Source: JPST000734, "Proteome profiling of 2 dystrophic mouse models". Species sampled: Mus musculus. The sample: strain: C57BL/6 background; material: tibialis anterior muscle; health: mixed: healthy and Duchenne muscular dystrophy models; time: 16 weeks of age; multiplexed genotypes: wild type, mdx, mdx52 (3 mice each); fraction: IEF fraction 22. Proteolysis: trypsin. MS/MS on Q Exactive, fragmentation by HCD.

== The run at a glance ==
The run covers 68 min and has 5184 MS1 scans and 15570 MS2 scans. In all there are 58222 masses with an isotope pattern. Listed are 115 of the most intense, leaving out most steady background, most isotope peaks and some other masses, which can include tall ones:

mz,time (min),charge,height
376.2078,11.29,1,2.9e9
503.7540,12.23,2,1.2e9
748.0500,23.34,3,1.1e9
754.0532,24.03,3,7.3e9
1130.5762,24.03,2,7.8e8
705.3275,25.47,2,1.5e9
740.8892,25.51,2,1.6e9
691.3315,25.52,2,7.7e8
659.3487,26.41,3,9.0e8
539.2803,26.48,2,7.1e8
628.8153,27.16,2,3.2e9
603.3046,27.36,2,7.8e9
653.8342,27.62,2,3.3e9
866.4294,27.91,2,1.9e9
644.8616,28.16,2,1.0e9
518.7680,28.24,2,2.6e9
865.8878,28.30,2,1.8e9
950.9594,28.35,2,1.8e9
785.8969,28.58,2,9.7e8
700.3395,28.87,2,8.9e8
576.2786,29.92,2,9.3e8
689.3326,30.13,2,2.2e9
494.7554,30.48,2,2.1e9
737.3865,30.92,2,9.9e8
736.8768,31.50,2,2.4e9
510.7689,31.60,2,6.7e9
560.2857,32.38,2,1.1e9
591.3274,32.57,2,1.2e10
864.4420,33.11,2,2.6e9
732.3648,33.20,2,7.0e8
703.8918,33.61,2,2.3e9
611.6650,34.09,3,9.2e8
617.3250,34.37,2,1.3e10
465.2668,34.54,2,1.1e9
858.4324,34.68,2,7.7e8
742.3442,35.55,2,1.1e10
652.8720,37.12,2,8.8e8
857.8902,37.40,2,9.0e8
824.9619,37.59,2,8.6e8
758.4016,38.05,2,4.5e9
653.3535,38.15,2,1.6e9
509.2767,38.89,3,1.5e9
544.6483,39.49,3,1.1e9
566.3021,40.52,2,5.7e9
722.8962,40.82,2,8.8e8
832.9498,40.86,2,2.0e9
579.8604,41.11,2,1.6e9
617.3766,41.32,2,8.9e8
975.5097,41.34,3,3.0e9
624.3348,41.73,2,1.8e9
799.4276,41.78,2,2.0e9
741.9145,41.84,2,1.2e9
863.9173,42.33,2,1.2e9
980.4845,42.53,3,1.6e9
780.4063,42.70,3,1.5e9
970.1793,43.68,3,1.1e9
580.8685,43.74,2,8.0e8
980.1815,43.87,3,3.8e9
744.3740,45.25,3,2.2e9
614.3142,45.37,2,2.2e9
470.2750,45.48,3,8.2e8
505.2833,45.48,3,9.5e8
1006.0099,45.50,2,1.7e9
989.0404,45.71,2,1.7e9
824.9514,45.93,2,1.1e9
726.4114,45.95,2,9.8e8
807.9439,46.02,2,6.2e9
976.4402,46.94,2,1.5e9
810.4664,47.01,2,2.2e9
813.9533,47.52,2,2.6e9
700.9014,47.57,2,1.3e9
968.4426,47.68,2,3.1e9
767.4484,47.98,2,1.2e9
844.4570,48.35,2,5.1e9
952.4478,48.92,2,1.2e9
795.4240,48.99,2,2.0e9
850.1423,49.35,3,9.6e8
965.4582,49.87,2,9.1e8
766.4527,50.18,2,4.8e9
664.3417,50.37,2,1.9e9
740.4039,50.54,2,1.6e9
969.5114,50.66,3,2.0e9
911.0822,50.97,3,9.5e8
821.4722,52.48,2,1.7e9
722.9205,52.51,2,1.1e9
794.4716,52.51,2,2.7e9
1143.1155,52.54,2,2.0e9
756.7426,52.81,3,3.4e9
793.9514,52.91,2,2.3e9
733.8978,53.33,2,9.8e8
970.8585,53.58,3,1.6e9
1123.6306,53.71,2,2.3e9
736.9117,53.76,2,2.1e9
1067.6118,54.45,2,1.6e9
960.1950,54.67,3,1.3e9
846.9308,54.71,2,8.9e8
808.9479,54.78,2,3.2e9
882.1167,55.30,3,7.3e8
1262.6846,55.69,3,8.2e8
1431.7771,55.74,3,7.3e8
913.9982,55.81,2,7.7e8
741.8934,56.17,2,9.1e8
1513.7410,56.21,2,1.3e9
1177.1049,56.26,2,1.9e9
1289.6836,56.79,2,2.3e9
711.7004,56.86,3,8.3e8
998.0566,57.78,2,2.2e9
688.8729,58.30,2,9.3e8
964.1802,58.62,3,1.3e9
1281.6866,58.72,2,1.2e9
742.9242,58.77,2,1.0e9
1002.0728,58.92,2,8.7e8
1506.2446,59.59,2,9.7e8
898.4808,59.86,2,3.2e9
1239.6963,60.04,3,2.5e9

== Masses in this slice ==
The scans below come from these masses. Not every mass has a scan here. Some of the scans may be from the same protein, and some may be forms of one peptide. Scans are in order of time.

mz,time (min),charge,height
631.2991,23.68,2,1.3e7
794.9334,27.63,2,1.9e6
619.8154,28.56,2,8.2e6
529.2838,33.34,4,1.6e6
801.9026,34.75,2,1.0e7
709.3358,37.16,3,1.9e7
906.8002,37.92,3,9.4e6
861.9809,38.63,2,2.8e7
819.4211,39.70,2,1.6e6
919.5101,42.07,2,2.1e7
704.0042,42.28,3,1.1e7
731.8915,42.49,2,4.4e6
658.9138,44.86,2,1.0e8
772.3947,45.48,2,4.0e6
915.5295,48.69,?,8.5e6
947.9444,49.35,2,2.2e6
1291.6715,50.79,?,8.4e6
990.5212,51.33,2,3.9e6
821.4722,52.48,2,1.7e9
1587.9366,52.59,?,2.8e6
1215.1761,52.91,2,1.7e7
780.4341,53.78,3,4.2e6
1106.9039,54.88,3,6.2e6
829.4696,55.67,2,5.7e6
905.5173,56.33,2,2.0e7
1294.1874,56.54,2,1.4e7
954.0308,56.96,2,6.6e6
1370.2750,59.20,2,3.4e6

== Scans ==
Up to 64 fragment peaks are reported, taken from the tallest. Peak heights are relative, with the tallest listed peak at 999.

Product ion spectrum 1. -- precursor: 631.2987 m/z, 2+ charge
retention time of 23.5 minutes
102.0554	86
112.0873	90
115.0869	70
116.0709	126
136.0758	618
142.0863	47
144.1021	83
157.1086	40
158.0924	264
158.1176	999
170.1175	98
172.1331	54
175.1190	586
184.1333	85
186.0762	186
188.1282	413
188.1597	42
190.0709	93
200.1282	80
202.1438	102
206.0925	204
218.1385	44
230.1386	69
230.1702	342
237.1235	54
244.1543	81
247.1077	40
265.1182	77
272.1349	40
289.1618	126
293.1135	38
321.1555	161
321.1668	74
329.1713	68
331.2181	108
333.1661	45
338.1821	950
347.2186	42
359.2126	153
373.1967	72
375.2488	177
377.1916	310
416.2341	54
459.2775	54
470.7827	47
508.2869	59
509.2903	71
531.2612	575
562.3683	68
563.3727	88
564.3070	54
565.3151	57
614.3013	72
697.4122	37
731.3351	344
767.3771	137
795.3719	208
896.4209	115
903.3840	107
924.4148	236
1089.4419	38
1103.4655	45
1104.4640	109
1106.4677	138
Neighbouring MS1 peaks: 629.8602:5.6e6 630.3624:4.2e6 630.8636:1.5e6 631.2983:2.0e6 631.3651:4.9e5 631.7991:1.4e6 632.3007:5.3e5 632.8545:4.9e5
Peak assignments: 175.12 -> y_1 +R; 338.18 -> y_2 +Y; 731.34 -> y_5 +TYE; 903.38 -> y_7 +GD; 359.21 -> b_1 +[TMT6plex]-E; 416.23 -> b_2 +G; 531.26 -> b_3 +D; 795.37 -> b_5 +TY; 924.41 -> b_6 +E; 157.11 -> y_1-H2O; 158.09 -> y_1-NH3; 321.16 -> y_2-NH3; 614.30 -> b_4-H2O; 331.22 -> a_1; 767.38 -> a_5; 896.42 -> a_6; 237.12 -> internal-TY-CO; 247.11 -> internal-TY-H2O; 265.12 -> internal-TY; 293.11 -> internal-YE; 102.06 -> imm. E; 112.09 -> imm. R-NH3; 136.08 -> imm. Y; 230.17 -> whole tag
Top candidate: [TMT6plex]-EGDTYEYR - firm, 99%
From: Titin (Ttn, A2ASS6)

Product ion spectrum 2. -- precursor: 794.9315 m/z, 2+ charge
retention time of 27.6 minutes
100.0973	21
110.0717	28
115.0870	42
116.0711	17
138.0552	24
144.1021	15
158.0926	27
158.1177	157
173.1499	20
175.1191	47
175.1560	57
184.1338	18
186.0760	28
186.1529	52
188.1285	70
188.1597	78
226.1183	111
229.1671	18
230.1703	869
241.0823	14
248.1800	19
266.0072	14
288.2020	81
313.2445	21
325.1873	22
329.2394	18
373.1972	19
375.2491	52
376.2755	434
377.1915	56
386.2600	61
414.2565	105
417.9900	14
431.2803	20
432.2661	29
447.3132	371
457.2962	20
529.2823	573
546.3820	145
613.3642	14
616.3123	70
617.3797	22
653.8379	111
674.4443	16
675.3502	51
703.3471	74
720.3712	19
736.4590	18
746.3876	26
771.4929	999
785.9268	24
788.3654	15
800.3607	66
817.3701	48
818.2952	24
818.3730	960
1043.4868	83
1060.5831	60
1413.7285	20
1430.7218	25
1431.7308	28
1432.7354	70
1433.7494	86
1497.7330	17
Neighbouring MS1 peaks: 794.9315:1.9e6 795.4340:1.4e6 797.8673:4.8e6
Peak assignments: 376.28 -> y_1 +K[TMT6plex]; 447.31 -> y_2 +A; 546.38 -> y_3 +V; 674.44 -> y_4 +Q; 771.49 -> y_5 +P; 1060.58 -> y_8 +SSD; 414.26 -> b_2 +[TMT6plex]-PS; 529.28 -> b_3 +D; 616.31 -> b_4 +S; 703.35 -> b_5 +S; 818.37 -> b_6 +D; 1043.49 -> b_8 +PQ; 800.36 -> b_6-H2O; 386.26 -> a_2; 675.35 -> a_5; 785.93 -> parent-H2O²⁺; 226.12 -> internal-PQ; 325.19 -> internal-PQV; 230.17 -> whole tag
Top candidate: [TMT6plex]-PSDSSDPQVAK[TMT6plex] - firm, 99%
From: Titin (Ttn, A2ASS6)

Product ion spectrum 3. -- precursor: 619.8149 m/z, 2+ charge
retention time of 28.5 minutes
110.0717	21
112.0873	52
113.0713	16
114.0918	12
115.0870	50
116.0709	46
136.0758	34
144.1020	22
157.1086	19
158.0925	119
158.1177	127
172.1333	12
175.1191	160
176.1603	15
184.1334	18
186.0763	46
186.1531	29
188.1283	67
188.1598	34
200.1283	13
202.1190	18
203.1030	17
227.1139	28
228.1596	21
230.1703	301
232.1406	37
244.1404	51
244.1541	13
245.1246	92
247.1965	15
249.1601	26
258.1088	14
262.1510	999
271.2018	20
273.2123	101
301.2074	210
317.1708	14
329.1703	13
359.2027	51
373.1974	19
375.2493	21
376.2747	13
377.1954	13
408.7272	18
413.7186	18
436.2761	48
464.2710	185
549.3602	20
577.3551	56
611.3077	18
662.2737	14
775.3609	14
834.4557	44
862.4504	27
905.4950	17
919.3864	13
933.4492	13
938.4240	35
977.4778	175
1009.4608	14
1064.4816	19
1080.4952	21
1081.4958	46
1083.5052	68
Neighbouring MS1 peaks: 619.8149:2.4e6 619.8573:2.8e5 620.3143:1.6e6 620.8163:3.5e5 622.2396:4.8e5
Peak assignments: 175.12 -> y_1 +R; 262.15 -> y_2 +S; 662.27 -> y_6; 775.36 -> y_7 +I; 938.42 -> y_8 +Y; 301.21 -> b_1 +[TMT6plex]-A; 464.27 -> b_2 +Y; 577.36 -> b_3 +I; 862.45 -> b_6 +D[Dehydrated]ST; 977.48 -> b_7 +D; 157.11 -> y_1-H2O; 158.09 -> y_1-NH3; 244.14 -> y_2-H2O; 245.12 -> y_2-NH3; 273.21 -> a_1; 436.28 -> a_2; 549.36 -> a_3; 834.46 -> a_6; 611.31 -> parent-NH3²⁺; 112.09 -> imm. R-NH3; 136.08 -> imm. Y; 230.17 -> whole tag
Top candidate: [TMT6plex]-AYID[Dehydrated]STDSR - tentative, 45%; else [TMT6plex]-AYIDSTD[Dehydrated]SR - speculative, 30%; else [TMT6plex]-AYIDS[Dehydrated]TDSR - speculative, 10%; else anything else - speculative, 15%
From: Titin (Ttn, A2ASS6)

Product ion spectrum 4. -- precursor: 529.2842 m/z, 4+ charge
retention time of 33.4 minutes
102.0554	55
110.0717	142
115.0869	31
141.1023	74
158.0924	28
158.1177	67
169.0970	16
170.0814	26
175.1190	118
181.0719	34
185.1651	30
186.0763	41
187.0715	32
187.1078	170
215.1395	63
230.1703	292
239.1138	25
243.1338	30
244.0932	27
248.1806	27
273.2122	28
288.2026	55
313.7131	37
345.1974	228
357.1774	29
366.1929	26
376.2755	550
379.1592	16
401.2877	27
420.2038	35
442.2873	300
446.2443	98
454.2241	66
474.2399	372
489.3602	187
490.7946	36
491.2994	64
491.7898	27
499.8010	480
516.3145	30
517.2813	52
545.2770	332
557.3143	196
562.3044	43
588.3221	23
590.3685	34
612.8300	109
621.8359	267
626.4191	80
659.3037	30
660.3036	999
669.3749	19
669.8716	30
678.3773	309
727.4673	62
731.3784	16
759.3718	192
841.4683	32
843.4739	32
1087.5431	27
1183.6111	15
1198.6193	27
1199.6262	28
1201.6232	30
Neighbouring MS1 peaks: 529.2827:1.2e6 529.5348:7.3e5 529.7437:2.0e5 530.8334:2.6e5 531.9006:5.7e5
Peak assignments: 376.28 -> y_1 +K[TMT6plex]; 489.36 -> y_2 +I; 626.42 -> y_3 +H; 313.71 -> y_3²⁺; 727.47 -> y_4 +T; 442.29 -> y_5²⁺ +R; 499.80 -> y_6²⁺ +D; 557.31 -> y_7²⁺ +D; 621.84 -> y_8²⁺ +E; 678.38 -> y_9²⁺ +L; 345.20 -> b_1 +[TMT6plex]-D; 474.24 -> b_2 +E; 545.28 -> b_3 +A; 660.30 -> b_4 +D; 759.37 -> b_5 +V; 490.79 -> y_6-H2O²⁺; 612.83 -> y_8-H2O²⁺; 669.37 -> y_9-H2O²⁺; 446.24 -> a_2; 517.28 -> a_3; 731.38 -> a_5; 187.07 -> internal-AD; 215.14 -> internal-LE-CO; 239.11 -> internal-TH; 243.13 -> internal-LE; 102.06 -> imm. E; 110.07 -> imm. H; 230.17 -> whole tag; 669.87 -> y_9-H2O²⁺ M+1
Top candidate: [TMT6plex]-DEADVLEDDRTHIK[TMT6plex] - firm, 99%
From: Titin (Ttn, A2ASS6)

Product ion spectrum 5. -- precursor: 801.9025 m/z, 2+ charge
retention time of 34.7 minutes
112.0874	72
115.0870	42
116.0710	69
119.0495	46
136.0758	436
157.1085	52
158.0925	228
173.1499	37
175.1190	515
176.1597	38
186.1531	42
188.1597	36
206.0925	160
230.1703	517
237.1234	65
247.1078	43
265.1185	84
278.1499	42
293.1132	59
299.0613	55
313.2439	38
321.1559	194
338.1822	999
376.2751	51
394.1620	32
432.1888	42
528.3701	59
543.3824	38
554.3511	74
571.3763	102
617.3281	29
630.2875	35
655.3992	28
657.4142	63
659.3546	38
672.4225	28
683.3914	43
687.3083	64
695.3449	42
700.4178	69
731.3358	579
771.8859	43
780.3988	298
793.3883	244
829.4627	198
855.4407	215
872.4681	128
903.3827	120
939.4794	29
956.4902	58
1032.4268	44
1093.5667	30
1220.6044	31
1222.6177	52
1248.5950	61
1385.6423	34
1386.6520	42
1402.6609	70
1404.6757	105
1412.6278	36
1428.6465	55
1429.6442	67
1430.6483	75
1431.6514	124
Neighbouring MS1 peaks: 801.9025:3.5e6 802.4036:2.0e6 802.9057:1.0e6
Against scan 1, this peptide measures about 341.21 Da heavier. Shared peaks include scan 1's y_1, y_2, y_5 and y_7.
Peak assignments: 175.12 -> y_1 +R; 338.18 -> y_2 +Y; 630.29 -> y_4 +YE; 731.34 -> y_5 +T; 903.38 -> y_7 +GD; 1032.43 -> y_8 +E; 157.11 -> y_1-H2O; 158.09 -> y_1-NH3; 321.16 -> y_2-NH3; 793.39 -> parent-NH3²⁺; 237.12 -> internal-TY-CO; 247.11 -> internal-TY-H2O; 265.12 -> internal-TY; 293.11 -> internal-YE; 394.16 -> internal-TYE; 112.09 -> imm. R-NH3; 136.08 -> imm. Y; 230.17 -> whole tag
Top candidate: [TMT6plex]-LK[Succinyl]EGDTYEYR - good, 90%
From: Titin (Ttn, A2ASS6)

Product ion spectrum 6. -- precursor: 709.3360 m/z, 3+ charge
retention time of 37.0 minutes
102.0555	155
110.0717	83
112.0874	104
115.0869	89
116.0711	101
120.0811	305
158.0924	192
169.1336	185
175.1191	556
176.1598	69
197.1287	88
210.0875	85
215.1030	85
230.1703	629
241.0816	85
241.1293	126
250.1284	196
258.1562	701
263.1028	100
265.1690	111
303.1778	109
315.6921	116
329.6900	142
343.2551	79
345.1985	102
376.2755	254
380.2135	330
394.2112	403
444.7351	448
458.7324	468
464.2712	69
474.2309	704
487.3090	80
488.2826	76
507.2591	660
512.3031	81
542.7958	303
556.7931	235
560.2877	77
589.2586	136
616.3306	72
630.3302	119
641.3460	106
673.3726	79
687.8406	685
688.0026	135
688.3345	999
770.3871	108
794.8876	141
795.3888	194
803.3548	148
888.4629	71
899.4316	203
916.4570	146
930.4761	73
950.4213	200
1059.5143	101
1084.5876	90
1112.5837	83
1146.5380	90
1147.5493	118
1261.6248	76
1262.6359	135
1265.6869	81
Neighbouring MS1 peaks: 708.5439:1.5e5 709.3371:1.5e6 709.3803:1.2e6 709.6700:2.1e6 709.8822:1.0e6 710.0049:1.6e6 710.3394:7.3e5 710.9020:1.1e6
Peak assignments: 175.12 -> y_1 +R; 265.17 -> b_2²⁺ +[TMT6plex]-E[Methyl]R; 329.69 -> b_3²⁺ +E; 394.21 -> b_4²⁺ +E; 916.46 -> b_5 +E; 458.73 -> b_5²⁺; 507.26 -> b_6²⁺ +P; 1112.58 -> b_7 +V; 556.79 -> b_7²⁺; 630.33 -> b_8²⁺ +F; 687.84 -> b_9²⁺ +D; 794.89 -> b_11²⁺ +VD; 158.09 -> y_1-NH3; 258.16 -> y_2-CH4SO; 474.23 -> y_4-CH4SO; 589.26 -> y_5-CH4SO; 803.35 -> y_7-CH4SO; 950.42 -> y_8-CH4SO; 1146.54 -> y_10-CH4SO; 512.30 -> b_2-NH3; 641.35 -> b_3-NH3; 770.39 -> b_4-NH3; 899.43 -> b_5-NH3; 888.46 -> a_5; 1084.59 -> a_7; 688.00 -> parent-CH4SO³⁺; 102.06 -> imm. E; 112.09 -> imm. R-NH3; 120.08 -> imm. F; 230.17 -> whole tag; 795.39 -> b_11²⁺ M+1; 1147.55 -> y_10-CH4SO M+1
Top candidate: [TMT6plex]-E[Methyl]REEEPVFDVDSEM[Oxidation]R - fair, 75%; else [TMT6plex]-ER[Methyl]EEEPVFDVDSEM[Oxidation]R - speculative, 10%; else anything else - speculative, 15%
From: Titin (Ttn, A2ASS6)

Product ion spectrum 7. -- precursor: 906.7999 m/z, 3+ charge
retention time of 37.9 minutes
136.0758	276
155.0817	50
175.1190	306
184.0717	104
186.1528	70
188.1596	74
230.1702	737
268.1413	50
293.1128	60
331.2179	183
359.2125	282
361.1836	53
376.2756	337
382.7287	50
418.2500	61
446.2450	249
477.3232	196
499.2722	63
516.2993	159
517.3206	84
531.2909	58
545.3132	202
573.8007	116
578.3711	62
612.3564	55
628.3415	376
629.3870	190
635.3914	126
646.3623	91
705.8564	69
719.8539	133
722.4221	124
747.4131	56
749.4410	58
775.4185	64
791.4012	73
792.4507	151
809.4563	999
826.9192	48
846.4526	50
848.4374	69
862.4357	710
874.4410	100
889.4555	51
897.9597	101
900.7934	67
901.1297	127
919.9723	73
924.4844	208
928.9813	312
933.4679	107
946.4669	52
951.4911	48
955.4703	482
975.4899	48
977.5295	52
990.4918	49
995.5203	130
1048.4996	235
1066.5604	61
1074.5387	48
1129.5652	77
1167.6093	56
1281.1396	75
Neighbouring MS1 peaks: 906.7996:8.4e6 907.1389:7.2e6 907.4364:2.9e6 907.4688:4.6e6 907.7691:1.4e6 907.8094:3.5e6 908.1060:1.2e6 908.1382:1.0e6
Peak assignments: 376.28 -> y_1 +K[TMT6plex]; 477.32 -> y_2 +T; 578.37 -> y_3 +T; 635.39 -> y_4 +G; 722.42 -> y_5 +S; 809.46 -> y_6 +S; 924.48 -> y_7 +N[Deamidated]; 995.52 -> y_8 +A; 1066.56 -> y_9 +A; 1167.61 -> y_10 +T; 928.98 -> y_16²⁺; 359.21 -> b_1 +[TMT6plex]-E; 446.25 -> b_2 +S; 545.31 -> b_3 +V; 646.36 -> b_4 +T; 747.41 -> b_5 +T; 862.44 -> b_6 +D; 933.47 -> b_7 +A; 990.49 -> b_8 +G; 573.80 -> b_9²⁺ +R; 719.85 -> b_11²⁺ +YE; 826.92 -> b_13²⁺ +IT; 897.96 -> b_15²⁺ +AA; 955.47 -> b_16²⁺ +N[Deamidated]; 919.97 -> y_16-H2O²⁺; 1129.57 -> b_9-NH3; 946.47 -> b_16-H2O²⁺; 331.22 -> a_1; 418.25 -> a_2; 517.32 -> a_3; 900.79 -> parent-H2O³⁺; 901.13 -> parent-NH3³⁺; 293.11 -> internal-YE; 136.08 -> imm. Y; 230.17 -> whole tag
Top candidate: [TMT6plex]-ESVTTDAGRYEITAAN[Deamidated]SSGTTK[TMT6plex] - firm, 99%
From: Titin (Ttn, A2ASS6)

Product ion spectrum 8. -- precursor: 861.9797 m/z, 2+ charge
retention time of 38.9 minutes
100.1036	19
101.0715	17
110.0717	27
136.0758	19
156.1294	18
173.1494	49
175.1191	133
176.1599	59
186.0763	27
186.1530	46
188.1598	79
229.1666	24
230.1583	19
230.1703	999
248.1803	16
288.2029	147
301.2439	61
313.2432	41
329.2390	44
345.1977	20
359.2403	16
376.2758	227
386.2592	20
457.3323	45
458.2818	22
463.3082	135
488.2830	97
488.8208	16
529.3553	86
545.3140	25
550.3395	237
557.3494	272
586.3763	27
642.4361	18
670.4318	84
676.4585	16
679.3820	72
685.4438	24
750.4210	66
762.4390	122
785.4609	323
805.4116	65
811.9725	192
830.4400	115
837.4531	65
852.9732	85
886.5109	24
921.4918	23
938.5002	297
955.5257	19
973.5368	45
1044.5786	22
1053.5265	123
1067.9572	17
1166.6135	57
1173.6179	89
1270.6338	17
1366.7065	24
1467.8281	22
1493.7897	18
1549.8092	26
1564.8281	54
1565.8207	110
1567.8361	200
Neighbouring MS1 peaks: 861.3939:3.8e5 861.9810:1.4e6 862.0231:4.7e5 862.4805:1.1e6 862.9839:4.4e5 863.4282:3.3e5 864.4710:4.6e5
Peak assignments: 376.28 -> y_1 +K[TMT6plex]; 463.31 -> y_2 +S; 550.34 -> y_3 +S; 679.38 -> y_4 +E; 750.42 -> y_5 +A; 837.45 -> y_6 +S; 938.50 -> y_7 +T; 1053.53 -> y_8 +D; 1166.61 -> y_9 +I; 329.24 -> b_1 +[TMT6plex]-V; 557.35 -> b_2 +K[Succinyl]; 670.43 -> b_3 +I; 785.46 -> b_4 +D; 886.51 -> b_5 +T; 973.54 -> b_6 +S; 1044.58 -> b_7 +A; 1173.62 -> b_8 +E; 955.53 -> b_6-H2O; 301.24 -> a_1; 529.36 -> a_2; 642.44 -> a_3; 852.97 -> parent-H2O²⁺; 230.17 -> whole tag
Top candidate: [TMT6plex]-VK[Succinyl]IDTSAESSK[TMT6plex] - good, 90%
From: Titin (Ttn, A2ASS6)

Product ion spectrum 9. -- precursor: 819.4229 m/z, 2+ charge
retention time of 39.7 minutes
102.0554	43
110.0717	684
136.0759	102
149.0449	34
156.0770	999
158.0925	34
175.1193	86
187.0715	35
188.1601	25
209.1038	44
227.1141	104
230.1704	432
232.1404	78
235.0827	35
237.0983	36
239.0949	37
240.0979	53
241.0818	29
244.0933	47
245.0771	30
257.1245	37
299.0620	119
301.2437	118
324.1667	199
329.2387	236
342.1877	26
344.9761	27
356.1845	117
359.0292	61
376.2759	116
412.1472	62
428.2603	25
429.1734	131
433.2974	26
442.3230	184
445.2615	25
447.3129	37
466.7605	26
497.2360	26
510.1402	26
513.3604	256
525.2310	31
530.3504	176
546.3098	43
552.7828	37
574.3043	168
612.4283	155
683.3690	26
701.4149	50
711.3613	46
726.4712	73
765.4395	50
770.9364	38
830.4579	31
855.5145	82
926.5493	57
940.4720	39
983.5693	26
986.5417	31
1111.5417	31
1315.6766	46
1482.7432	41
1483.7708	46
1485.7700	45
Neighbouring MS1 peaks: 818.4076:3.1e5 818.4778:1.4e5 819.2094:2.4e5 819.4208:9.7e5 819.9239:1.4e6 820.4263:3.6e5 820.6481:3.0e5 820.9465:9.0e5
Peak assignments: 156.08 -> y_1 +H; 227.11 -> y_2 +A; 324.17 -> y_3 +P; 329.24 -> b_1 +[TMT6plex]-V; 442.32 -> b_2 +L; 513.36 -> b_3 +A; 612.43 -> b_4 +V; 726.47 -> b_5 +N; 855.51 -> b_6 +E; 926.55 -> b_7 +A; 983.57 -> b_8 +G; 209.10 -> y_2-H2O; 301.24 -> a_1; 187.07 -> internal-GE; 244.09 -> internal-NE; 102.06 -> imm. E; 110.07 -> imm. H; 230.17 -> whole tag
Top candidate: [TMT6plex]-VLAVNEAGESDPAH - firm, 99%
From: Titin (Ttn, A2ASS6)

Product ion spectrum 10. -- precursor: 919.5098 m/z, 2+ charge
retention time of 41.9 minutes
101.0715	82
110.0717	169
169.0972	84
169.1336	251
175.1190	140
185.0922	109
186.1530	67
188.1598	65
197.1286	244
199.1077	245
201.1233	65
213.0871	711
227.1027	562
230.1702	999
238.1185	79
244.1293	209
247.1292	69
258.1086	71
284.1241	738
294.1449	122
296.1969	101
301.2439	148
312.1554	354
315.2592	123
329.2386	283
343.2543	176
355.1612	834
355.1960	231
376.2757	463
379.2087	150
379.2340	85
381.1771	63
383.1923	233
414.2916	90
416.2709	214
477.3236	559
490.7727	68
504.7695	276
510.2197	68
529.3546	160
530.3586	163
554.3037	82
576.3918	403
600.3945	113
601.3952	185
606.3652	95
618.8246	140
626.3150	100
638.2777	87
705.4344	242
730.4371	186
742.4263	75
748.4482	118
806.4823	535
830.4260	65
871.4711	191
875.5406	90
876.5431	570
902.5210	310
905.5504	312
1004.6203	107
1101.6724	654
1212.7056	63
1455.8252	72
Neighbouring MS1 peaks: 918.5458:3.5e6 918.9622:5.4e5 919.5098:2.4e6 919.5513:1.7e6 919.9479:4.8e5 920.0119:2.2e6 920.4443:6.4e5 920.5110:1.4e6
Peak assignments: 376.28 -> y_1 +K[TMT6plex]; 477.32 -> y_2 +T; 576.39 -> y_3 +V; 705.43 -> y_4 +E; 806.48 -> y_5 +T; 905.55 -> y_6 +V; 1004.62 -> y_7 +V; 1101.67 -> y_8 +P; 1455.83 -> y_11 +PEQ; 197.13 -> b_2 +VP; 312.16 -> b_3 +D; 383.19 -> b_4 +A; 1212.71 -> y_9-NH3; 606.37 -> y_9-H2O²⁺; 294.14 -> b_3-H2O; 169.13 -> a_2; 355.20 -> a_4; 284.12 -> internal-PDA; 296.20 -> internal-PVV; 355.16 -> internal-PEQ; 381.18 -> internal-PDAP; 510.22 -> internal-PDAPE; 638.28 -> internal-PDAPEQ; 101.07 -> imm. Q; 230.17 -> whole tag
Top candidate: VPDAPEQPVVTEVTK[TMT6plex] - firm, 99%
From: Titin (Ttn, A2ASS6)

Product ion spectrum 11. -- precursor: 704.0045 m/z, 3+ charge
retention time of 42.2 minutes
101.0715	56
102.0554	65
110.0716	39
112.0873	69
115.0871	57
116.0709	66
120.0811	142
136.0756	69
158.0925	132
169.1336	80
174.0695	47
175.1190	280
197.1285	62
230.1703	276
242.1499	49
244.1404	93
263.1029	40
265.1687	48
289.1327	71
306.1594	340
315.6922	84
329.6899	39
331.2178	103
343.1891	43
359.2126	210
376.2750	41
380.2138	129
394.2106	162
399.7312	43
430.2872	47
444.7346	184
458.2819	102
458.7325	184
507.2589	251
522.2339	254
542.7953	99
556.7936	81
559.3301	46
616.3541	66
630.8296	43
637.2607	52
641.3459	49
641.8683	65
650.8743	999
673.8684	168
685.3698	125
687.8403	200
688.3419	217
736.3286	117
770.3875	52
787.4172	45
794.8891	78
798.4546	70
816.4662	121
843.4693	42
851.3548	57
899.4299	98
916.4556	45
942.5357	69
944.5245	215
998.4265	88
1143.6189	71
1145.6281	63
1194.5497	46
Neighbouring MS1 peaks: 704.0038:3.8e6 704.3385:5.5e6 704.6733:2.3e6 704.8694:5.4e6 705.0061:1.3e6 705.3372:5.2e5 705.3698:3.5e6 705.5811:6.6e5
Peak assignments: 175.12 -> y_1 +R; 306.16 -> y_2 +M; 522.23 -> y_4 +SE; 637.26 -> y_5 +D; 736.33 -> y_6 +V; 851.35 -> y_7 +D; 998.43 -> y_8 +F; 1194.55 -> y_10 +PV; 359.21 -> b_1 +[TMT6plex]-E; 329.69 -> b_3²⁺ +RE[Methyl]; 787.42 -> b_4 +E; 394.21 -> b_4²⁺; 916.46 -> b_5 +E; 458.73 -> b_5²⁺; 507.26 -> b_6²⁺ +P; 556.79 -> b_7²⁺ +V; 687.84 -> b_9²⁺ +FD; 794.89 -> b_11²⁺ +VD; 158.09 -> y_1-NH3; 289.13 -> y_2-NH3; 641.35 -> b_3-NH3; 770.39 -> b_4-NH3; 899.43 -> b_5-NH3; 331.22 -> a_1; 169.13 -> internal-PV-CO; 197.13 -> internal-PV; 263.10 -> internal-FD; 102.06 -> imm. E; 112.09 -> imm. R-NH3; 120.08 -> imm. F; 230.17 -> whole tag; 688.34 -> b_9²⁺ M+1
Top candidate: [TMT6plex]-ERE[Methyl]EEPVFDVDSEMR - tentative, 40%; else [TMT6plex]-ER[Methyl]EEEPVFDVDSEMR - speculative, 30%; else [TMT6plex]-E[Methyl]REEEPVFDVDSEMR - speculative, 15%; else anything else - speculative, 15%
From: Titin (Ttn, A2ASS6)

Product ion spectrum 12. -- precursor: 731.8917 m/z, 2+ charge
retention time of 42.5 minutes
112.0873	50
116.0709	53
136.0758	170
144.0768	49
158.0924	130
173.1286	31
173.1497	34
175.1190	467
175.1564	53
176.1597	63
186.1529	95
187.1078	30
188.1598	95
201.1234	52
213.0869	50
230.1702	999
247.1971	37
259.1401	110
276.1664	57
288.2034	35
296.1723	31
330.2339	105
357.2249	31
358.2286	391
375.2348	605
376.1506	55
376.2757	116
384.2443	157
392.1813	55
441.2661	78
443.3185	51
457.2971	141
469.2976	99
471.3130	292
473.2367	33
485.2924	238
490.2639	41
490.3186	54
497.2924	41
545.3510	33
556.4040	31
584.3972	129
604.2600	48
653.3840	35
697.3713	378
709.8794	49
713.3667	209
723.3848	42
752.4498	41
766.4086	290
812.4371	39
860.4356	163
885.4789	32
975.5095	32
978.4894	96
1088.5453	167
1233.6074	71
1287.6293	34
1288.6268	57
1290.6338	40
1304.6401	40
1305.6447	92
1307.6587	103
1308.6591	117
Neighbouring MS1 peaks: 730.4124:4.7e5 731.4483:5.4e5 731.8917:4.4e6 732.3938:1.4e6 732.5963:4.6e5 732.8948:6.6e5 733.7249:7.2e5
Peak assignments: 175.12 -> y_1 +R; 276.17 -> y_2 +T; 375.23 -> y_3 +V; 490.26 -> y_4 +D; 766.41 -> y_6 +YI; 978.49 -> y_8 +PD; 384.24 -> b_2 +[TMT6plex]-PG; 485.29 -> b_3 +T; 697.37 -> b_5 +PD; 860.44 -> b_6 +Y; 1088.55 -> b_8 +ID; 158.09 -> y_1-NH3; 259.14 -> y_2-NH3; 357.22 -> y_3-H2O; 473.24 -> y_4-NH3; 457.30 -> a_3; 173.13 -> internal-VT-CO; 201.12 -> internal-VT; 213.09 -> internal-PD; 376.15 -> internal-PDY; 392.18 -> internal-DYI; 604.26 -> internal-PDYID; 112.09 -> imm. R-NH3; 136.08 -> imm. Y; 230.17 -> whole tag
Top candidate: [TMT6plex]-PGTPDYIDVTR - firm, 99%
From: Titin (Ttn, A2ASS6)

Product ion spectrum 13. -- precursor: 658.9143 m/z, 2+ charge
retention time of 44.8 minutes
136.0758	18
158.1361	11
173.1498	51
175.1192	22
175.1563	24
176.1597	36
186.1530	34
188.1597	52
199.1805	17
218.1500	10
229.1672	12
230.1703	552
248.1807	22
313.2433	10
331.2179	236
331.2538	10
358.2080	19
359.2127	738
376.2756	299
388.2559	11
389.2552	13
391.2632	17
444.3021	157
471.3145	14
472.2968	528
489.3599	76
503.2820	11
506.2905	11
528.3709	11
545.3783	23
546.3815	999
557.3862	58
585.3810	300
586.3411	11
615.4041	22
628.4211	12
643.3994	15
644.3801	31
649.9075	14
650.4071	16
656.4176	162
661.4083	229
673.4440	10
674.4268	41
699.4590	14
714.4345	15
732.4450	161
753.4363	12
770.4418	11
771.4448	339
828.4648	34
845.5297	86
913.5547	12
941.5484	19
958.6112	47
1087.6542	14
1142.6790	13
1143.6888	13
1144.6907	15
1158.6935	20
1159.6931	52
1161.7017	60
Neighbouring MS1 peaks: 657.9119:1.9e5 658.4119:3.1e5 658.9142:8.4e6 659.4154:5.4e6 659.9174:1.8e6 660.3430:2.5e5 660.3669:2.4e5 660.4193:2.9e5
Peak assignments: 376.28 -> y_1 +K[TMT6plex]; 489.36 -> y_2 +L; 546.38 -> y_3 +G; 661.41 -> y_4 +D; 732.45 -> y_5 +A; 845.53 -> y_6 +I; 958.61 -> y_7 +I; 359.21 -> b_1 +[TMT6plex]-E; 472.30 -> b_2 +I; 585.38 -> b_3 +I; 656.42 -> b_4 +A; 771.44 -> b_5 +D; 828.46 -> b_6 +G; 941.55 -> b_7 +L; 528.37 -> y_3-H2O; 643.40 -> y_4-H2O; 644.38 -> y_4-NH3; 714.43 -> y_5-H2O; 753.44 -> b_5-H2O; 331.22 -> a_1; 444.30 -> a_2; 557.39 -> a_3; 628.42 -> a_4; 913.55 -> a_7; 649.91 -> parent-H2O²⁺; 230.17 -> whole tag; 650.41 -> parent-H2O²⁺ M+1
Top candidate: [TMT6plex]-EIIADGLK[TMT6plex] - firm, 99%
From: Titin (Ttn, A2ASS6)

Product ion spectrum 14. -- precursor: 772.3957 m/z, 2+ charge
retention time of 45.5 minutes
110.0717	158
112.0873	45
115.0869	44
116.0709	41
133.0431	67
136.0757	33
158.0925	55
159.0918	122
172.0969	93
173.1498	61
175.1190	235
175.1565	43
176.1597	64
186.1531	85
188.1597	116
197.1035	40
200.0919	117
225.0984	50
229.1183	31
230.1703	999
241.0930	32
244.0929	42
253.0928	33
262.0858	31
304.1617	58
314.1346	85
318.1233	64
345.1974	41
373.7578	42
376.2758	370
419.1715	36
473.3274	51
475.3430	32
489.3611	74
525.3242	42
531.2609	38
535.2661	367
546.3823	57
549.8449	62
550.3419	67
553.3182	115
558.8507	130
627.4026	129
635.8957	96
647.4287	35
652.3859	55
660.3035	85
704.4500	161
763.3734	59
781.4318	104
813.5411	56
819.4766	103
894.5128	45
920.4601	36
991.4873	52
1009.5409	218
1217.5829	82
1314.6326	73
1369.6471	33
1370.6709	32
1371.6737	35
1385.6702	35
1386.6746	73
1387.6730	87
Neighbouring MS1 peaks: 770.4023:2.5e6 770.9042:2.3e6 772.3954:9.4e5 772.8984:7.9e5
Peak assignments: 175.12 -> y_1 +R; 535.27 -> y_4 +VTC[Carbamidomethyl]; 763.37 -> y_6 +LD; 991.49 -> y_8 +VE; 1217.58 -> y_10 +PE; 553.32 -> b_3 +[TMT6plex]-PPE; 652.39 -> b_4 +V; 781.43 -> b_5 +E; 894.51 -> b_6 +L; 1009.54 -> b_7 +D; 158.09 -> y_1-NH3; 318.12 -> y_2-NH3; 419.17 -> y_3-NH3; 525.32 -> a_3; 112.09 -> imm. R-NH3; 133.04 -> imm. C(cam); 230.17 -> whole tag
Top candidate: [TMT6plex]-PPEVELDVTC[Carbamidomethyl]R - good, 90%
From: Titin (Ttn, A2ASS6)

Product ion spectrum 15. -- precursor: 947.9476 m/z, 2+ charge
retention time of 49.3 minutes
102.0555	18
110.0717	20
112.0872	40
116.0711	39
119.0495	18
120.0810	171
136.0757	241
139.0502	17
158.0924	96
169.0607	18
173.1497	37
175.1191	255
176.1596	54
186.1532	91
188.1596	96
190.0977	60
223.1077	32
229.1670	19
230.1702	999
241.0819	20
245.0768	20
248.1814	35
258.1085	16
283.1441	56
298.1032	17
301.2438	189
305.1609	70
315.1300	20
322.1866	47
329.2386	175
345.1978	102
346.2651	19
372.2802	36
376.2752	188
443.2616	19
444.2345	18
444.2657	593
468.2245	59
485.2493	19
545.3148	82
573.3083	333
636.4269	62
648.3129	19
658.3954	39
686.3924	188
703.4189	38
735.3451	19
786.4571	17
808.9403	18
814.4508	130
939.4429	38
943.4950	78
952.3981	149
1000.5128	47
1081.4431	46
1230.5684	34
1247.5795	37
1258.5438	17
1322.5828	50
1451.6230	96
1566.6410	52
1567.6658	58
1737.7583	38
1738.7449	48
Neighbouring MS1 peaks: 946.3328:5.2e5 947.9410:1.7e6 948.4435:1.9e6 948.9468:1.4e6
Peak assignments: 175.12 -> y_1 +R; 322.19 -> y_2 +F; 485.25 -> y_3 +Y; 648.31 -> y_4 +Y; 735.35 -> y_5 +S; 952.40 -> y_7 +GC[Carbamidomethyl]; 1081.44 -> y_8 +E; 1322.58 -> y_10 +LQ; 1451.62 -> y_11 +Q[Deamidated]; 1566.64 -> y_12 +D; 329.24 -> b_1 +[TMT6plex]-V; 444.27 -> b_2 +D; 573.31 -> b_3 +Q[Deamidated]; 686.39 -> b_4 +L; 814.45 -> b_5 +Q; 943.50 -> b_6 +E; 1000.51 -> b_7 +G; 1247.58 -> b_9 +C[Carbamidomethyl]S; 158.09 -> y_1-NH3; 305.16 -> y_2-NH3; 468.22 -> y_3-NH3; 301.24 -> a_1; 545.31 -> a_3; 658.40 -> a_4; 786.46 -> a_5; 245.08 -> internal-DQ[Deamidated]; 258.11 -> internal-QE; 315.13 -> internal-QEG; 102.06 -> imm. E; 112.09 -> imm. R-NH3; 120.08 -> imm. F; 136.08 -> imm. Y; 230.17 -> whole tag
Top candidate: [TMT6plex]-VDQ[Deamidated]LQEGC[Carbamidomethyl]SYYFR - firm, 99%
From: Titin (Ttn, A2ASS6)

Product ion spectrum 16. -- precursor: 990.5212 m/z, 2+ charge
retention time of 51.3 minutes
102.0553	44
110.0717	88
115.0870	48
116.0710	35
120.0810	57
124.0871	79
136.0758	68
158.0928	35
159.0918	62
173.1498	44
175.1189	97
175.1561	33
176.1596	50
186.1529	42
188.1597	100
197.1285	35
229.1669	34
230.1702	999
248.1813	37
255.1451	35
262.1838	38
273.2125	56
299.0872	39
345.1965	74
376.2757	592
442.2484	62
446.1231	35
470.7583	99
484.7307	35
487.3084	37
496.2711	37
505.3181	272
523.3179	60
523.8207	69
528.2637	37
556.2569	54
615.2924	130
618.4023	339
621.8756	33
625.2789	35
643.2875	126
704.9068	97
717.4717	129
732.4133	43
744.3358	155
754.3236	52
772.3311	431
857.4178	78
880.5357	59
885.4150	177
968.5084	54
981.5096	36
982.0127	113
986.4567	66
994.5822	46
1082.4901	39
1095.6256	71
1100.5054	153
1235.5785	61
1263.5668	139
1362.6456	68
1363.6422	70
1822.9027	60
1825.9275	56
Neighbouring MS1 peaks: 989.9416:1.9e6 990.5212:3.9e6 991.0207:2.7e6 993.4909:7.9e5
Peak assignments: 376.28 -> y_1 +K[TMT6plex]; 505.32 -> y_2 +E; 618.40 -> y_3 +L; 717.47 -> y_4 +V; 880.54 -> y_5 +Y; 994.58 -> y_6 +N; 1095.63 -> y_7 +T; 345.20 -> b_1 +[TMT6plex]-D; 556.26 -> b_4 +D[Dehydrated]GG; 643.29 -> b_5 +S; 772.33 -> b_6 +E; 885.42 -> b_7 +I; 986.46 -> b_8 +T; 1100.51 -> b_9 +N; 1263.57 -> b_10 +Y; 1362.65 -> b_11 +V; 487.31 -> y_2-H2O; 625.28 -> b_5-H2O; 754.32 -> b_6-H2O; 1082.49 -> b_9-H2O; 528.26 -> a_4; 615.29 -> a_5; 744.34 -> a_6; 857.42 -> a_7; 1235.58 -> a_10; 981.51 -> parent-H2O²⁺; 982.01 -> parent-NH3²⁺; 102.06 -> imm. E; 136.08 -> imm. Y; 230.17 -> whole tag; 1363.64 -> b_11 M+1
Top candidate: [TMT6plex]-DD[Dehydrated]GGSEITNYVLEK[TMT6plex] - good, 85%; else anything else - speculative, 15%
From: Titin (Ttn, A2ASS6)

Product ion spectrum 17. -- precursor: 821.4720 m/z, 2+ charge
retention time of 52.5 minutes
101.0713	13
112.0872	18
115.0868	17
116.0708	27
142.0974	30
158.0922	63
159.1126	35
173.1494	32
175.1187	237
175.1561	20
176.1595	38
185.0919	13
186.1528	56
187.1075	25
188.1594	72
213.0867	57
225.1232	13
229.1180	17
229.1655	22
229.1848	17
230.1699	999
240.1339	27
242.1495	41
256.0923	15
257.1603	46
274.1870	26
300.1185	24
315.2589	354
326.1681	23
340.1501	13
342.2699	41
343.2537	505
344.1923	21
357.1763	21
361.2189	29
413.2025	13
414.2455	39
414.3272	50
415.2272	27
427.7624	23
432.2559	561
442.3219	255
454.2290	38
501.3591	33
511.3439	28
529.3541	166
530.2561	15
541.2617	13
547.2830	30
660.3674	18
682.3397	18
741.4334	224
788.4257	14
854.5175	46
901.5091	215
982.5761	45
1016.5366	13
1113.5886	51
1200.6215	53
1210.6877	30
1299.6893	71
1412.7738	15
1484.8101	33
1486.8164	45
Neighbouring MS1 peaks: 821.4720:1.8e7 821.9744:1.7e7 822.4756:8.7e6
Peak assignments: 175.12 -> y_1 +R; 274.19 -> y_2 +V; 361.22 -> y_3 +S; 432.26 -> y_4 +A; 547.28 -> y_5 +D; 660.37 -> y_6 +L; 788.43 -> y_7 +Q; 901.51 -> y_8 +L; 1016.54 -> y_9 +D; 1113.59 -> y_10 +P; 1200.62 -> y_11 +S; 1299.69 -> y_12 +V; 343.25 -> b_1 +[TMT6plex]-I; 442.32 -> b_2 +V; 529.35 -> b_3 +S; 741.43 -> b_5 +PD; 854.52 -> b_6 +L; 982.58 -> b_7 +Q; 1210.69 -> b_9 +LD; 158.09 -> y_1-NH3; 257.16 -> y_2-NH3; 344.19 -> y_3-NH3; 414.25 -> y_4-H2O; 415.23 -> y_4-NH3; 530.26 -> y_5-NH3; 511.34 -> b_3-H2O; 315.26 -> a_1; 414.33 -> a_2; 501.36 -> a_3; 159.11 -> internal-VS-CO; 185.09 -> internal-SP; 187.11 -> internal-VS; 213.09 -> internal-PD; 229.12 -> internal-DL; 242.15 -> internal-LQ; 300.12 -> internal-SPD; 326.17 -> internal-PDL; 357.18 -> internal-DLQ; 413.20 -> internal-SPDL; 454.23 -> internal-PDLQ; 682.34 -> internal-PDLQLD; 101.07 -> imm. Q; 112.09 -> imm. R-NH3; 230.17 -> whole tag
Top candidate: [TMT6plex]-IVSPDLQLDASVR - firm, 99%
From: Titin (Ttn, A2ASS6)

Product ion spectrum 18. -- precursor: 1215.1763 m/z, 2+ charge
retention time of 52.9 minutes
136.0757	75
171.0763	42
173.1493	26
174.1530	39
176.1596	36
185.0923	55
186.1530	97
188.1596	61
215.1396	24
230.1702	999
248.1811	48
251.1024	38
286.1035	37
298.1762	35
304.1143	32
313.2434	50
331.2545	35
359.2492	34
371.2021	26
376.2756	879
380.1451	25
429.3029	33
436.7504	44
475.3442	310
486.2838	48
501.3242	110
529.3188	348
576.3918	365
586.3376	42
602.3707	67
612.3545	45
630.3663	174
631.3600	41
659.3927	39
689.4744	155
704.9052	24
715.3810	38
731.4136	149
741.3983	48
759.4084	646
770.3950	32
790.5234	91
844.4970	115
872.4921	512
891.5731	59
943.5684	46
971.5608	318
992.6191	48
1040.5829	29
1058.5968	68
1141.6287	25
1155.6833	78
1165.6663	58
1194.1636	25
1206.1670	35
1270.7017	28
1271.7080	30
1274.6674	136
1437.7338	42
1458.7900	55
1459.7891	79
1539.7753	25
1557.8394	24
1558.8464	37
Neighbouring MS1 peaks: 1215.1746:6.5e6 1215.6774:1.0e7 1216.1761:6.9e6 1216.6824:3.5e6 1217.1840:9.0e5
Peak assignments: 376.28 -> y_1 +K[TMT6plex]; 475.34 -> y_2 +V; 576.39 -> y_3 +T; 689.47 -> y_4 +L; 790.52 -> y_5 +T; 891.57 -> y_6 +T; 992.62 -> y_7 +T; 1155.68 -> y_8 +Y; 1270.70 -> y_9 +D; 1458.79 -> y_11 +ST; 529.32 -> b_2 +[TMT6plex]-AK[Succinyl]; 630.37 -> b_3 +T; 759.41 -> b_4 +E; 872.49 -> b_5 +I; 971.56 -> b_6 +V; 1058.60 -> b_7 +S; 1274.67 -> b_9 +TD; 1437.73 -> b_10 +Y; 359.25 -> y_1-NH3; 612.35 -> b_3-H2O; 741.40 -> b_4-H2O; 1040.58 -> b_7-H2O; 1141.63 -> b_8-H2O; 501.32 -> a_2; 602.37 -> a_3; 731.41 -> a_4; 844.50 -> a_5; 943.57 -> a_6; 1206.17 -> parent-H2O²⁺; 215.14 -> internal-TL; 286.10 -> internal-STD-H2O; 304.11 -> internal-STD; 380.15 -> internal-TDY; 136.08 -> imm. Y; 230.17 -> whole tag; 1271.71 -> y_9 M+1; 1459.79 -> y_11 M+1
Top candidate: [TMT6plex]-AK[Succinyl]TEIVSTDYTTTLTVK[TMT6plex] - good, 90%
From: Titin (Ttn, A2ASS6)

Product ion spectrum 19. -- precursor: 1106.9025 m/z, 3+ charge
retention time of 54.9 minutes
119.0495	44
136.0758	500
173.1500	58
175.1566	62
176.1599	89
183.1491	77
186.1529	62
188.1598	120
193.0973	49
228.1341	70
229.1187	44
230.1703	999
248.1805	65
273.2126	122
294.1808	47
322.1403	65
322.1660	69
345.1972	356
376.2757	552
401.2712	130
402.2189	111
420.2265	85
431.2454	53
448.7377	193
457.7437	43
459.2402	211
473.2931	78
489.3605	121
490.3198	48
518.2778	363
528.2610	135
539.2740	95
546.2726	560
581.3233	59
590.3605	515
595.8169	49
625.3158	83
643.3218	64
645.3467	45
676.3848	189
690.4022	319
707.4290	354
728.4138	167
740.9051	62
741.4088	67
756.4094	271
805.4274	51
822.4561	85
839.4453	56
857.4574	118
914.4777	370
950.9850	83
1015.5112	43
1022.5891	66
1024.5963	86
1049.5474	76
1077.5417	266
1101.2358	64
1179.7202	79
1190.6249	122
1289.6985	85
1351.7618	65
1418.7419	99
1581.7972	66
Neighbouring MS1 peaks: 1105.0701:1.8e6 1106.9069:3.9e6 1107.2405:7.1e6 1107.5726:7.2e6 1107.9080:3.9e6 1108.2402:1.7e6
Peak assignments: 376.28 -> y_1 +K[TMT6plex]; 489.36 -> y_2 +I; 707.43 -> y_3 +W[Dioxidation]; 822.46 -> y_4 +D; 1179.72 -> y_5 +K[TMT6plex]; 590.36 -> y_5²⁺; 1351.76 -> y_7 +GD; 676.38 -> y_7²⁺; 740.91 -> y_8²⁺ +E; 805.43 -> y_9²⁺ +E; 950.99 -> y_11²⁺ +YQ; 1015.51 -> y_12²⁺ +E; 345.20 -> b_1 +[TMT6plex]-D; 402.22 -> b_2 +G; 459.24 -> b_3 +G; 546.27 -> b_4 +S; 643.32 -> b_5 +P; 756.41 -> b_6 +I; 857.46 -> b_7 +T; 914.48 -> b_8 +G; 1077.54 -> b_9 +Y; 1190.62 -> b_10 +L; 1289.70 -> b_11 +V; 1418.74 -> b_12 +E; 1581.80 -> b_13 +Y; 690.40 -> y_3-NH3; 528.26 -> b_4-H2O; 625.32 -> b_5-H2O; 839.45 -> b_7-H2O; 431.25 -> a_3; 518.28 -> a_4; 728.41 -> a_6; 1049.55 -> a_9; 1101.24 -> parent-NH3³⁺; 229.12 -> internal-VE; 322.14 -> internal-TGY; 473.29 -> internal-DK[TMT6plex]; 136.08 -> imm. Y; 230.17 -> whole tag; 741.41 -> y_8²⁺ M+1
Top candidate: [TMT6plex]-DGGSPITGYLVEYQEEGDK[TMT6plex]DW[Dioxidation]IK[TMT6plex] - good, 90%
From: Titin (Ttn, A2ASS6)

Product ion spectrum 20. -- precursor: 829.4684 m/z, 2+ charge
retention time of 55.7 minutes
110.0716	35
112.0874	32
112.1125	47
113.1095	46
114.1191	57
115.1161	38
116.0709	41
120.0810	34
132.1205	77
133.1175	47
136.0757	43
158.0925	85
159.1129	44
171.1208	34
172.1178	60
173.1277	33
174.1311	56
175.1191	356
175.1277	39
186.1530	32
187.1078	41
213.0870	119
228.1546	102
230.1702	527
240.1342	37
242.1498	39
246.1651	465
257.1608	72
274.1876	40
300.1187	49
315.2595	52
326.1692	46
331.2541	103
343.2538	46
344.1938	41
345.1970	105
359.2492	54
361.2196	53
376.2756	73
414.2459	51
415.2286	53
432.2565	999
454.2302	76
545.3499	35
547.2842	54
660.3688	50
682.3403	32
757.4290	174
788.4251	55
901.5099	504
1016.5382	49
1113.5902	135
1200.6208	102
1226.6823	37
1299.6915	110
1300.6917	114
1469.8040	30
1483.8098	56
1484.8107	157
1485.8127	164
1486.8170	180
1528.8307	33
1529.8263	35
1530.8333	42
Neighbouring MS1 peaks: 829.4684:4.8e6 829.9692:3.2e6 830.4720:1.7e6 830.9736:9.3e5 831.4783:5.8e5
Peak assignments: none
Top candidate: no peptide assigned

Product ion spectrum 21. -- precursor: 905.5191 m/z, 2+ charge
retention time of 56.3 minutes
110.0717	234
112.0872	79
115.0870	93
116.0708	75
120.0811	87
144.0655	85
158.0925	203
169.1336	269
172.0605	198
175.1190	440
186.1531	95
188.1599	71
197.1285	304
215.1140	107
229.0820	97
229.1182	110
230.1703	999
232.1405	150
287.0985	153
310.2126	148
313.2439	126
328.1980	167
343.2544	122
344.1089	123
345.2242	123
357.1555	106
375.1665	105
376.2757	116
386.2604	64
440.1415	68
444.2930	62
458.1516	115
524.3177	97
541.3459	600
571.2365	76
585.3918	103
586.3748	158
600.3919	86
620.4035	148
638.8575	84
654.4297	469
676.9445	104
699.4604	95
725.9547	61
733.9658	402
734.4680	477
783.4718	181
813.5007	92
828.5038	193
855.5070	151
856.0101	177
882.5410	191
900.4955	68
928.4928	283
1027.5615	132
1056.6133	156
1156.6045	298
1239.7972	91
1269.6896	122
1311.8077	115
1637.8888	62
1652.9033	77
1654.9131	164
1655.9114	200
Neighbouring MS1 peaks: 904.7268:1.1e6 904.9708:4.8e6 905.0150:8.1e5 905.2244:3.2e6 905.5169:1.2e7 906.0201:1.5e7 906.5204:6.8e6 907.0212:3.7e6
Peak assignments: 175.12 -> y_1 +R; 232.14 -> y_2 +G; 345.22 -> y_3 +L; 444.29 -> y_4 +V; 541.35 -> y_5 +P; 654.43 -> y_6 +I; 783.47 -> y_7 +E; 882.54 -> y_8 +V; 928.49 -> b_6; 1027.56 -> b_7 +V; 1156.60 -> b_8 +E; 1269.69 -> b_9 +I; 158.09 -> y_1-NH3; 215.11 -> y_2-NH3; 328.20 -> y_3-NH3; 524.32 -> y_5-NH3; 900.50 -> a_6; 287.10 -> internal-GDN; 310.21 -> internal-IPV; 112.09 -> imm. R-NH3; 230.17 -> whole tag
Top candidate: [TMT6plex]-AGDNIK[Succinyl]VEIPVLGR - good, 90%
From: Titin (Ttn, A2ASS6)

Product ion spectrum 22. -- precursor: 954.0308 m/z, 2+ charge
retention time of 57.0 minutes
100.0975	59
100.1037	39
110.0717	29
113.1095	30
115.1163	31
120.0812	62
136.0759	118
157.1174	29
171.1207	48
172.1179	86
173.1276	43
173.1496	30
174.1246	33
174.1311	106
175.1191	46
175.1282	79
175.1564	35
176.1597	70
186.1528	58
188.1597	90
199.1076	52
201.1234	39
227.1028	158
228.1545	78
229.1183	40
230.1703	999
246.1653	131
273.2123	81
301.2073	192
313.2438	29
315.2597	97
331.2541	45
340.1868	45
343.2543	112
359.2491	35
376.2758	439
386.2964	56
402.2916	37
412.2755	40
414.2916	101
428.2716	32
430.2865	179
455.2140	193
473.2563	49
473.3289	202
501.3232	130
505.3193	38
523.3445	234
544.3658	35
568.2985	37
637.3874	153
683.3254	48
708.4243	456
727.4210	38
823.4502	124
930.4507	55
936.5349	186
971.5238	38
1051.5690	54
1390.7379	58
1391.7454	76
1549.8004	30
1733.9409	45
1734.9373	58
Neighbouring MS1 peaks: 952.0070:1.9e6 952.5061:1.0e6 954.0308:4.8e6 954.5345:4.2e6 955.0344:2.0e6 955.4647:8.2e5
Peak assignments: 376.28 -> y_1 +K[TMT6plex]; 523.34 -> y_2 +F; 637.39 -> y_3 +N; 708.42 -> y_4 +A; 823.45 -> y_5 +D; 936.53 -> y_6 +I; 1051.57 -> y_7 +D; 343.25 -> b_1 +[TMT6plex]-L; 430.29 -> b_2 +S; 501.32 -> b_3 +A; 971.52 -> b_7; 359.25 -> y_1-NH3; 412.28 -> b_2-H2O; 315.26 -> a_1; 402.29 -> a_2; 473.33 -> a_3; 120.08 -> imm. F; 230.17 -> whole tag
Top candidate: [TMT6plex]-LSAP[Oxidation]ELDIDANFK[TMT6plex] - tentative, 55%; else anything else - tentative, 45%
From: Titin (Ttn, A2ASS6), if the peptide is right

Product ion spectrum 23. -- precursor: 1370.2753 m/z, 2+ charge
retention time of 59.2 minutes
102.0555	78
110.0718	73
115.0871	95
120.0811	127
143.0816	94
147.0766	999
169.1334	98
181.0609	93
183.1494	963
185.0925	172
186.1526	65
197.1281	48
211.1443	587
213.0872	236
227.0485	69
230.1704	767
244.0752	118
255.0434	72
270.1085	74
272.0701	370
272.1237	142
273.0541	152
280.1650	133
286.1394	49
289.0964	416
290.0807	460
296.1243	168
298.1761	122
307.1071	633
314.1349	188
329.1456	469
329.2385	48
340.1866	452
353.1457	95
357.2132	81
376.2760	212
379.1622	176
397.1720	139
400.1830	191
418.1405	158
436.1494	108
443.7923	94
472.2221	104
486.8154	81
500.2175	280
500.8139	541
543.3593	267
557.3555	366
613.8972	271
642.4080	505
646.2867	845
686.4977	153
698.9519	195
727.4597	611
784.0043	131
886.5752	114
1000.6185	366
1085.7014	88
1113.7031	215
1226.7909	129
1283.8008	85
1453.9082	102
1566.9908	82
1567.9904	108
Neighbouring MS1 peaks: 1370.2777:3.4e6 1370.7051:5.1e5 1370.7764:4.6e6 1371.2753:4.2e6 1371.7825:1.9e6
Peak assignments: 147.08 -> y_1 +Q; 307.11 -> y_2 +C[Carbamidomethyl]; 436.15 -> y_3 +E; 646.29 -> y_5 +PI; 329.24 -> b_1 +[TMT6plex]-V; 686.50 -> b_2 +K[TMT6plex]; 886.58 -> b_4 +AE; 1000.62 -> b_5 +N; 1113.70 -> b_6 +I; 1226.79 -> b_7 +I; 1283.80 -> b_8 +G; 1453.91 -> b_10 +LG; 727.46 -> b_10²⁺; 1566.99 -> b_11 +L; 784.00 -> b_11²⁺; 289.10 -> y_2-H2O; 290.08 -> y_2-NH3; 418.14 -> y_3-H2O; 1085.70 -> a_6; 296.12 -> internal-PDT-H2O; 314.13 -> internal-PDT; 340.19 -> internal-PIE; 500.22 -> internal-PIEC[Carbamidomethyl]; 102.06 -> imm. E; 230.17 -> whole tag; 1567.99 -> b_11 M+1
Top candidate: [TMT6plex]-VK[TMT6plex]AENIIGLGLPDTTIPIEC[Carbamidomethyl]Q - firm, 99%
From: Titin (Ttn, A2ASS6)

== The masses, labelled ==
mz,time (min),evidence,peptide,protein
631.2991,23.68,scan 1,[TMT6plex]-EGDTYEYR,Ttn
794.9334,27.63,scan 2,[TMT6plex]-PSDSSDPQVAK[TMT6plex],Ttn
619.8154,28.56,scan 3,[TMT6plex]-AYID[Dehydrated]STDSR (site uncertain),Ttn
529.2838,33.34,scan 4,[TMT6plex]-DEADVLEDDRTHIK[TMT6plex],Ttn
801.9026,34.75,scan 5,[TMT6plex]-LK[Succinyl]EGDTYEYR,Ttn
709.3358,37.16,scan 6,[TMT6plex]-E[Methyl]REEEPVFDVDSEM[Oxidation]R (site uncertain),Ttn
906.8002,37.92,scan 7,[TMT6plex]-ESVTTDAGRYEITAAN[Deamidated]SSGTTK[TMT6plex],Ttn
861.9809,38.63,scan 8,[TMT6plex]-VK[Succinyl]IDTSAESSK[TMT6plex],Ttn
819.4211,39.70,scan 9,[TMT6plex]-VLAVNEAGESDPAH,Ttn
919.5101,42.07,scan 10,VPDAPEQPVVTEVTK[TMT6plex],Ttn
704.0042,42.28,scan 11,[TMT6plex]-ERE[Methyl]EEPVFDVDSEMR (site uncertain),Ttn
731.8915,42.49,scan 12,[TMT6plex]-PGTPDYIDVTR,Ttn
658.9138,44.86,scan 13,[TMT6plex]-EIIADGLK[TMT6plex],Ttn
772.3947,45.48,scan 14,[TMT6plex]-PPEVELDVTC[Carbamidomethyl]R,Ttn
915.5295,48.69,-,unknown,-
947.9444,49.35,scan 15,[TMT6plex]-VDQ[Deamidated]LQEGC[Carbamidomethyl]SYYFR,Ttn
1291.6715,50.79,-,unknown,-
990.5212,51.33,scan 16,[TMT6plex]-DD[Dehydrated]GGSEITNYVLEK[TMT6plex],Ttn
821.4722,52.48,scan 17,[TMT6plex]-IVSPDLQLDASVR,Ttn
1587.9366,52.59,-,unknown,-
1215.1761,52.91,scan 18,[TMT6plex]-AK[Succinyl]TEIVSTDYTTTLTVK[TMT6plex],Ttn
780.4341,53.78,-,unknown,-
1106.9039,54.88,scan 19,[TMT6plex]-DGGSPITGYLVEYQEEGDK[TMT6plex]DW[Dioxidation]IK[TMT6plex],Ttn
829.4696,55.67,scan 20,unknown,-
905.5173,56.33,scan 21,[TMT6plex]-AGDNIK[Succinyl]VEIPVLGR,Ttn
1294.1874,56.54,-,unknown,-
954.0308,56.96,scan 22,[TMT6plex]-LSAP[Oxidation]ELDIDANFK[TMT6plex] (uncertain),"Ttn, if the peptide is right"
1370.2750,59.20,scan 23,[TMT6plex]-VK[TMT6plex]AENIIGLGLPDTTIPIEC[Carbamidomethyl]Q,Ttn

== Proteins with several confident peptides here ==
- Scans 1, 2, 3, 4, 5, 6, 7, 8, 9, 10, 11, 12, 13, 14, 15, 16, 17, 18, 19, 21 and 23: 20 peptides of Titin (Ttn, A2ASS6). These scans cover residues 18308-18320, 18570-18579, 18644-18657, 18800-18814, 18978-18991, 19225-19247, 19271-19291, 19694-19704, 20039-20049, 21891-21904, 22868-22881, 23801-23813, 27623-27639, 27957-27982, 28020-28028, 28327-28348, 29647-29657 and 32756-32763 of its 35213 residues. Scan 22 may belong here too.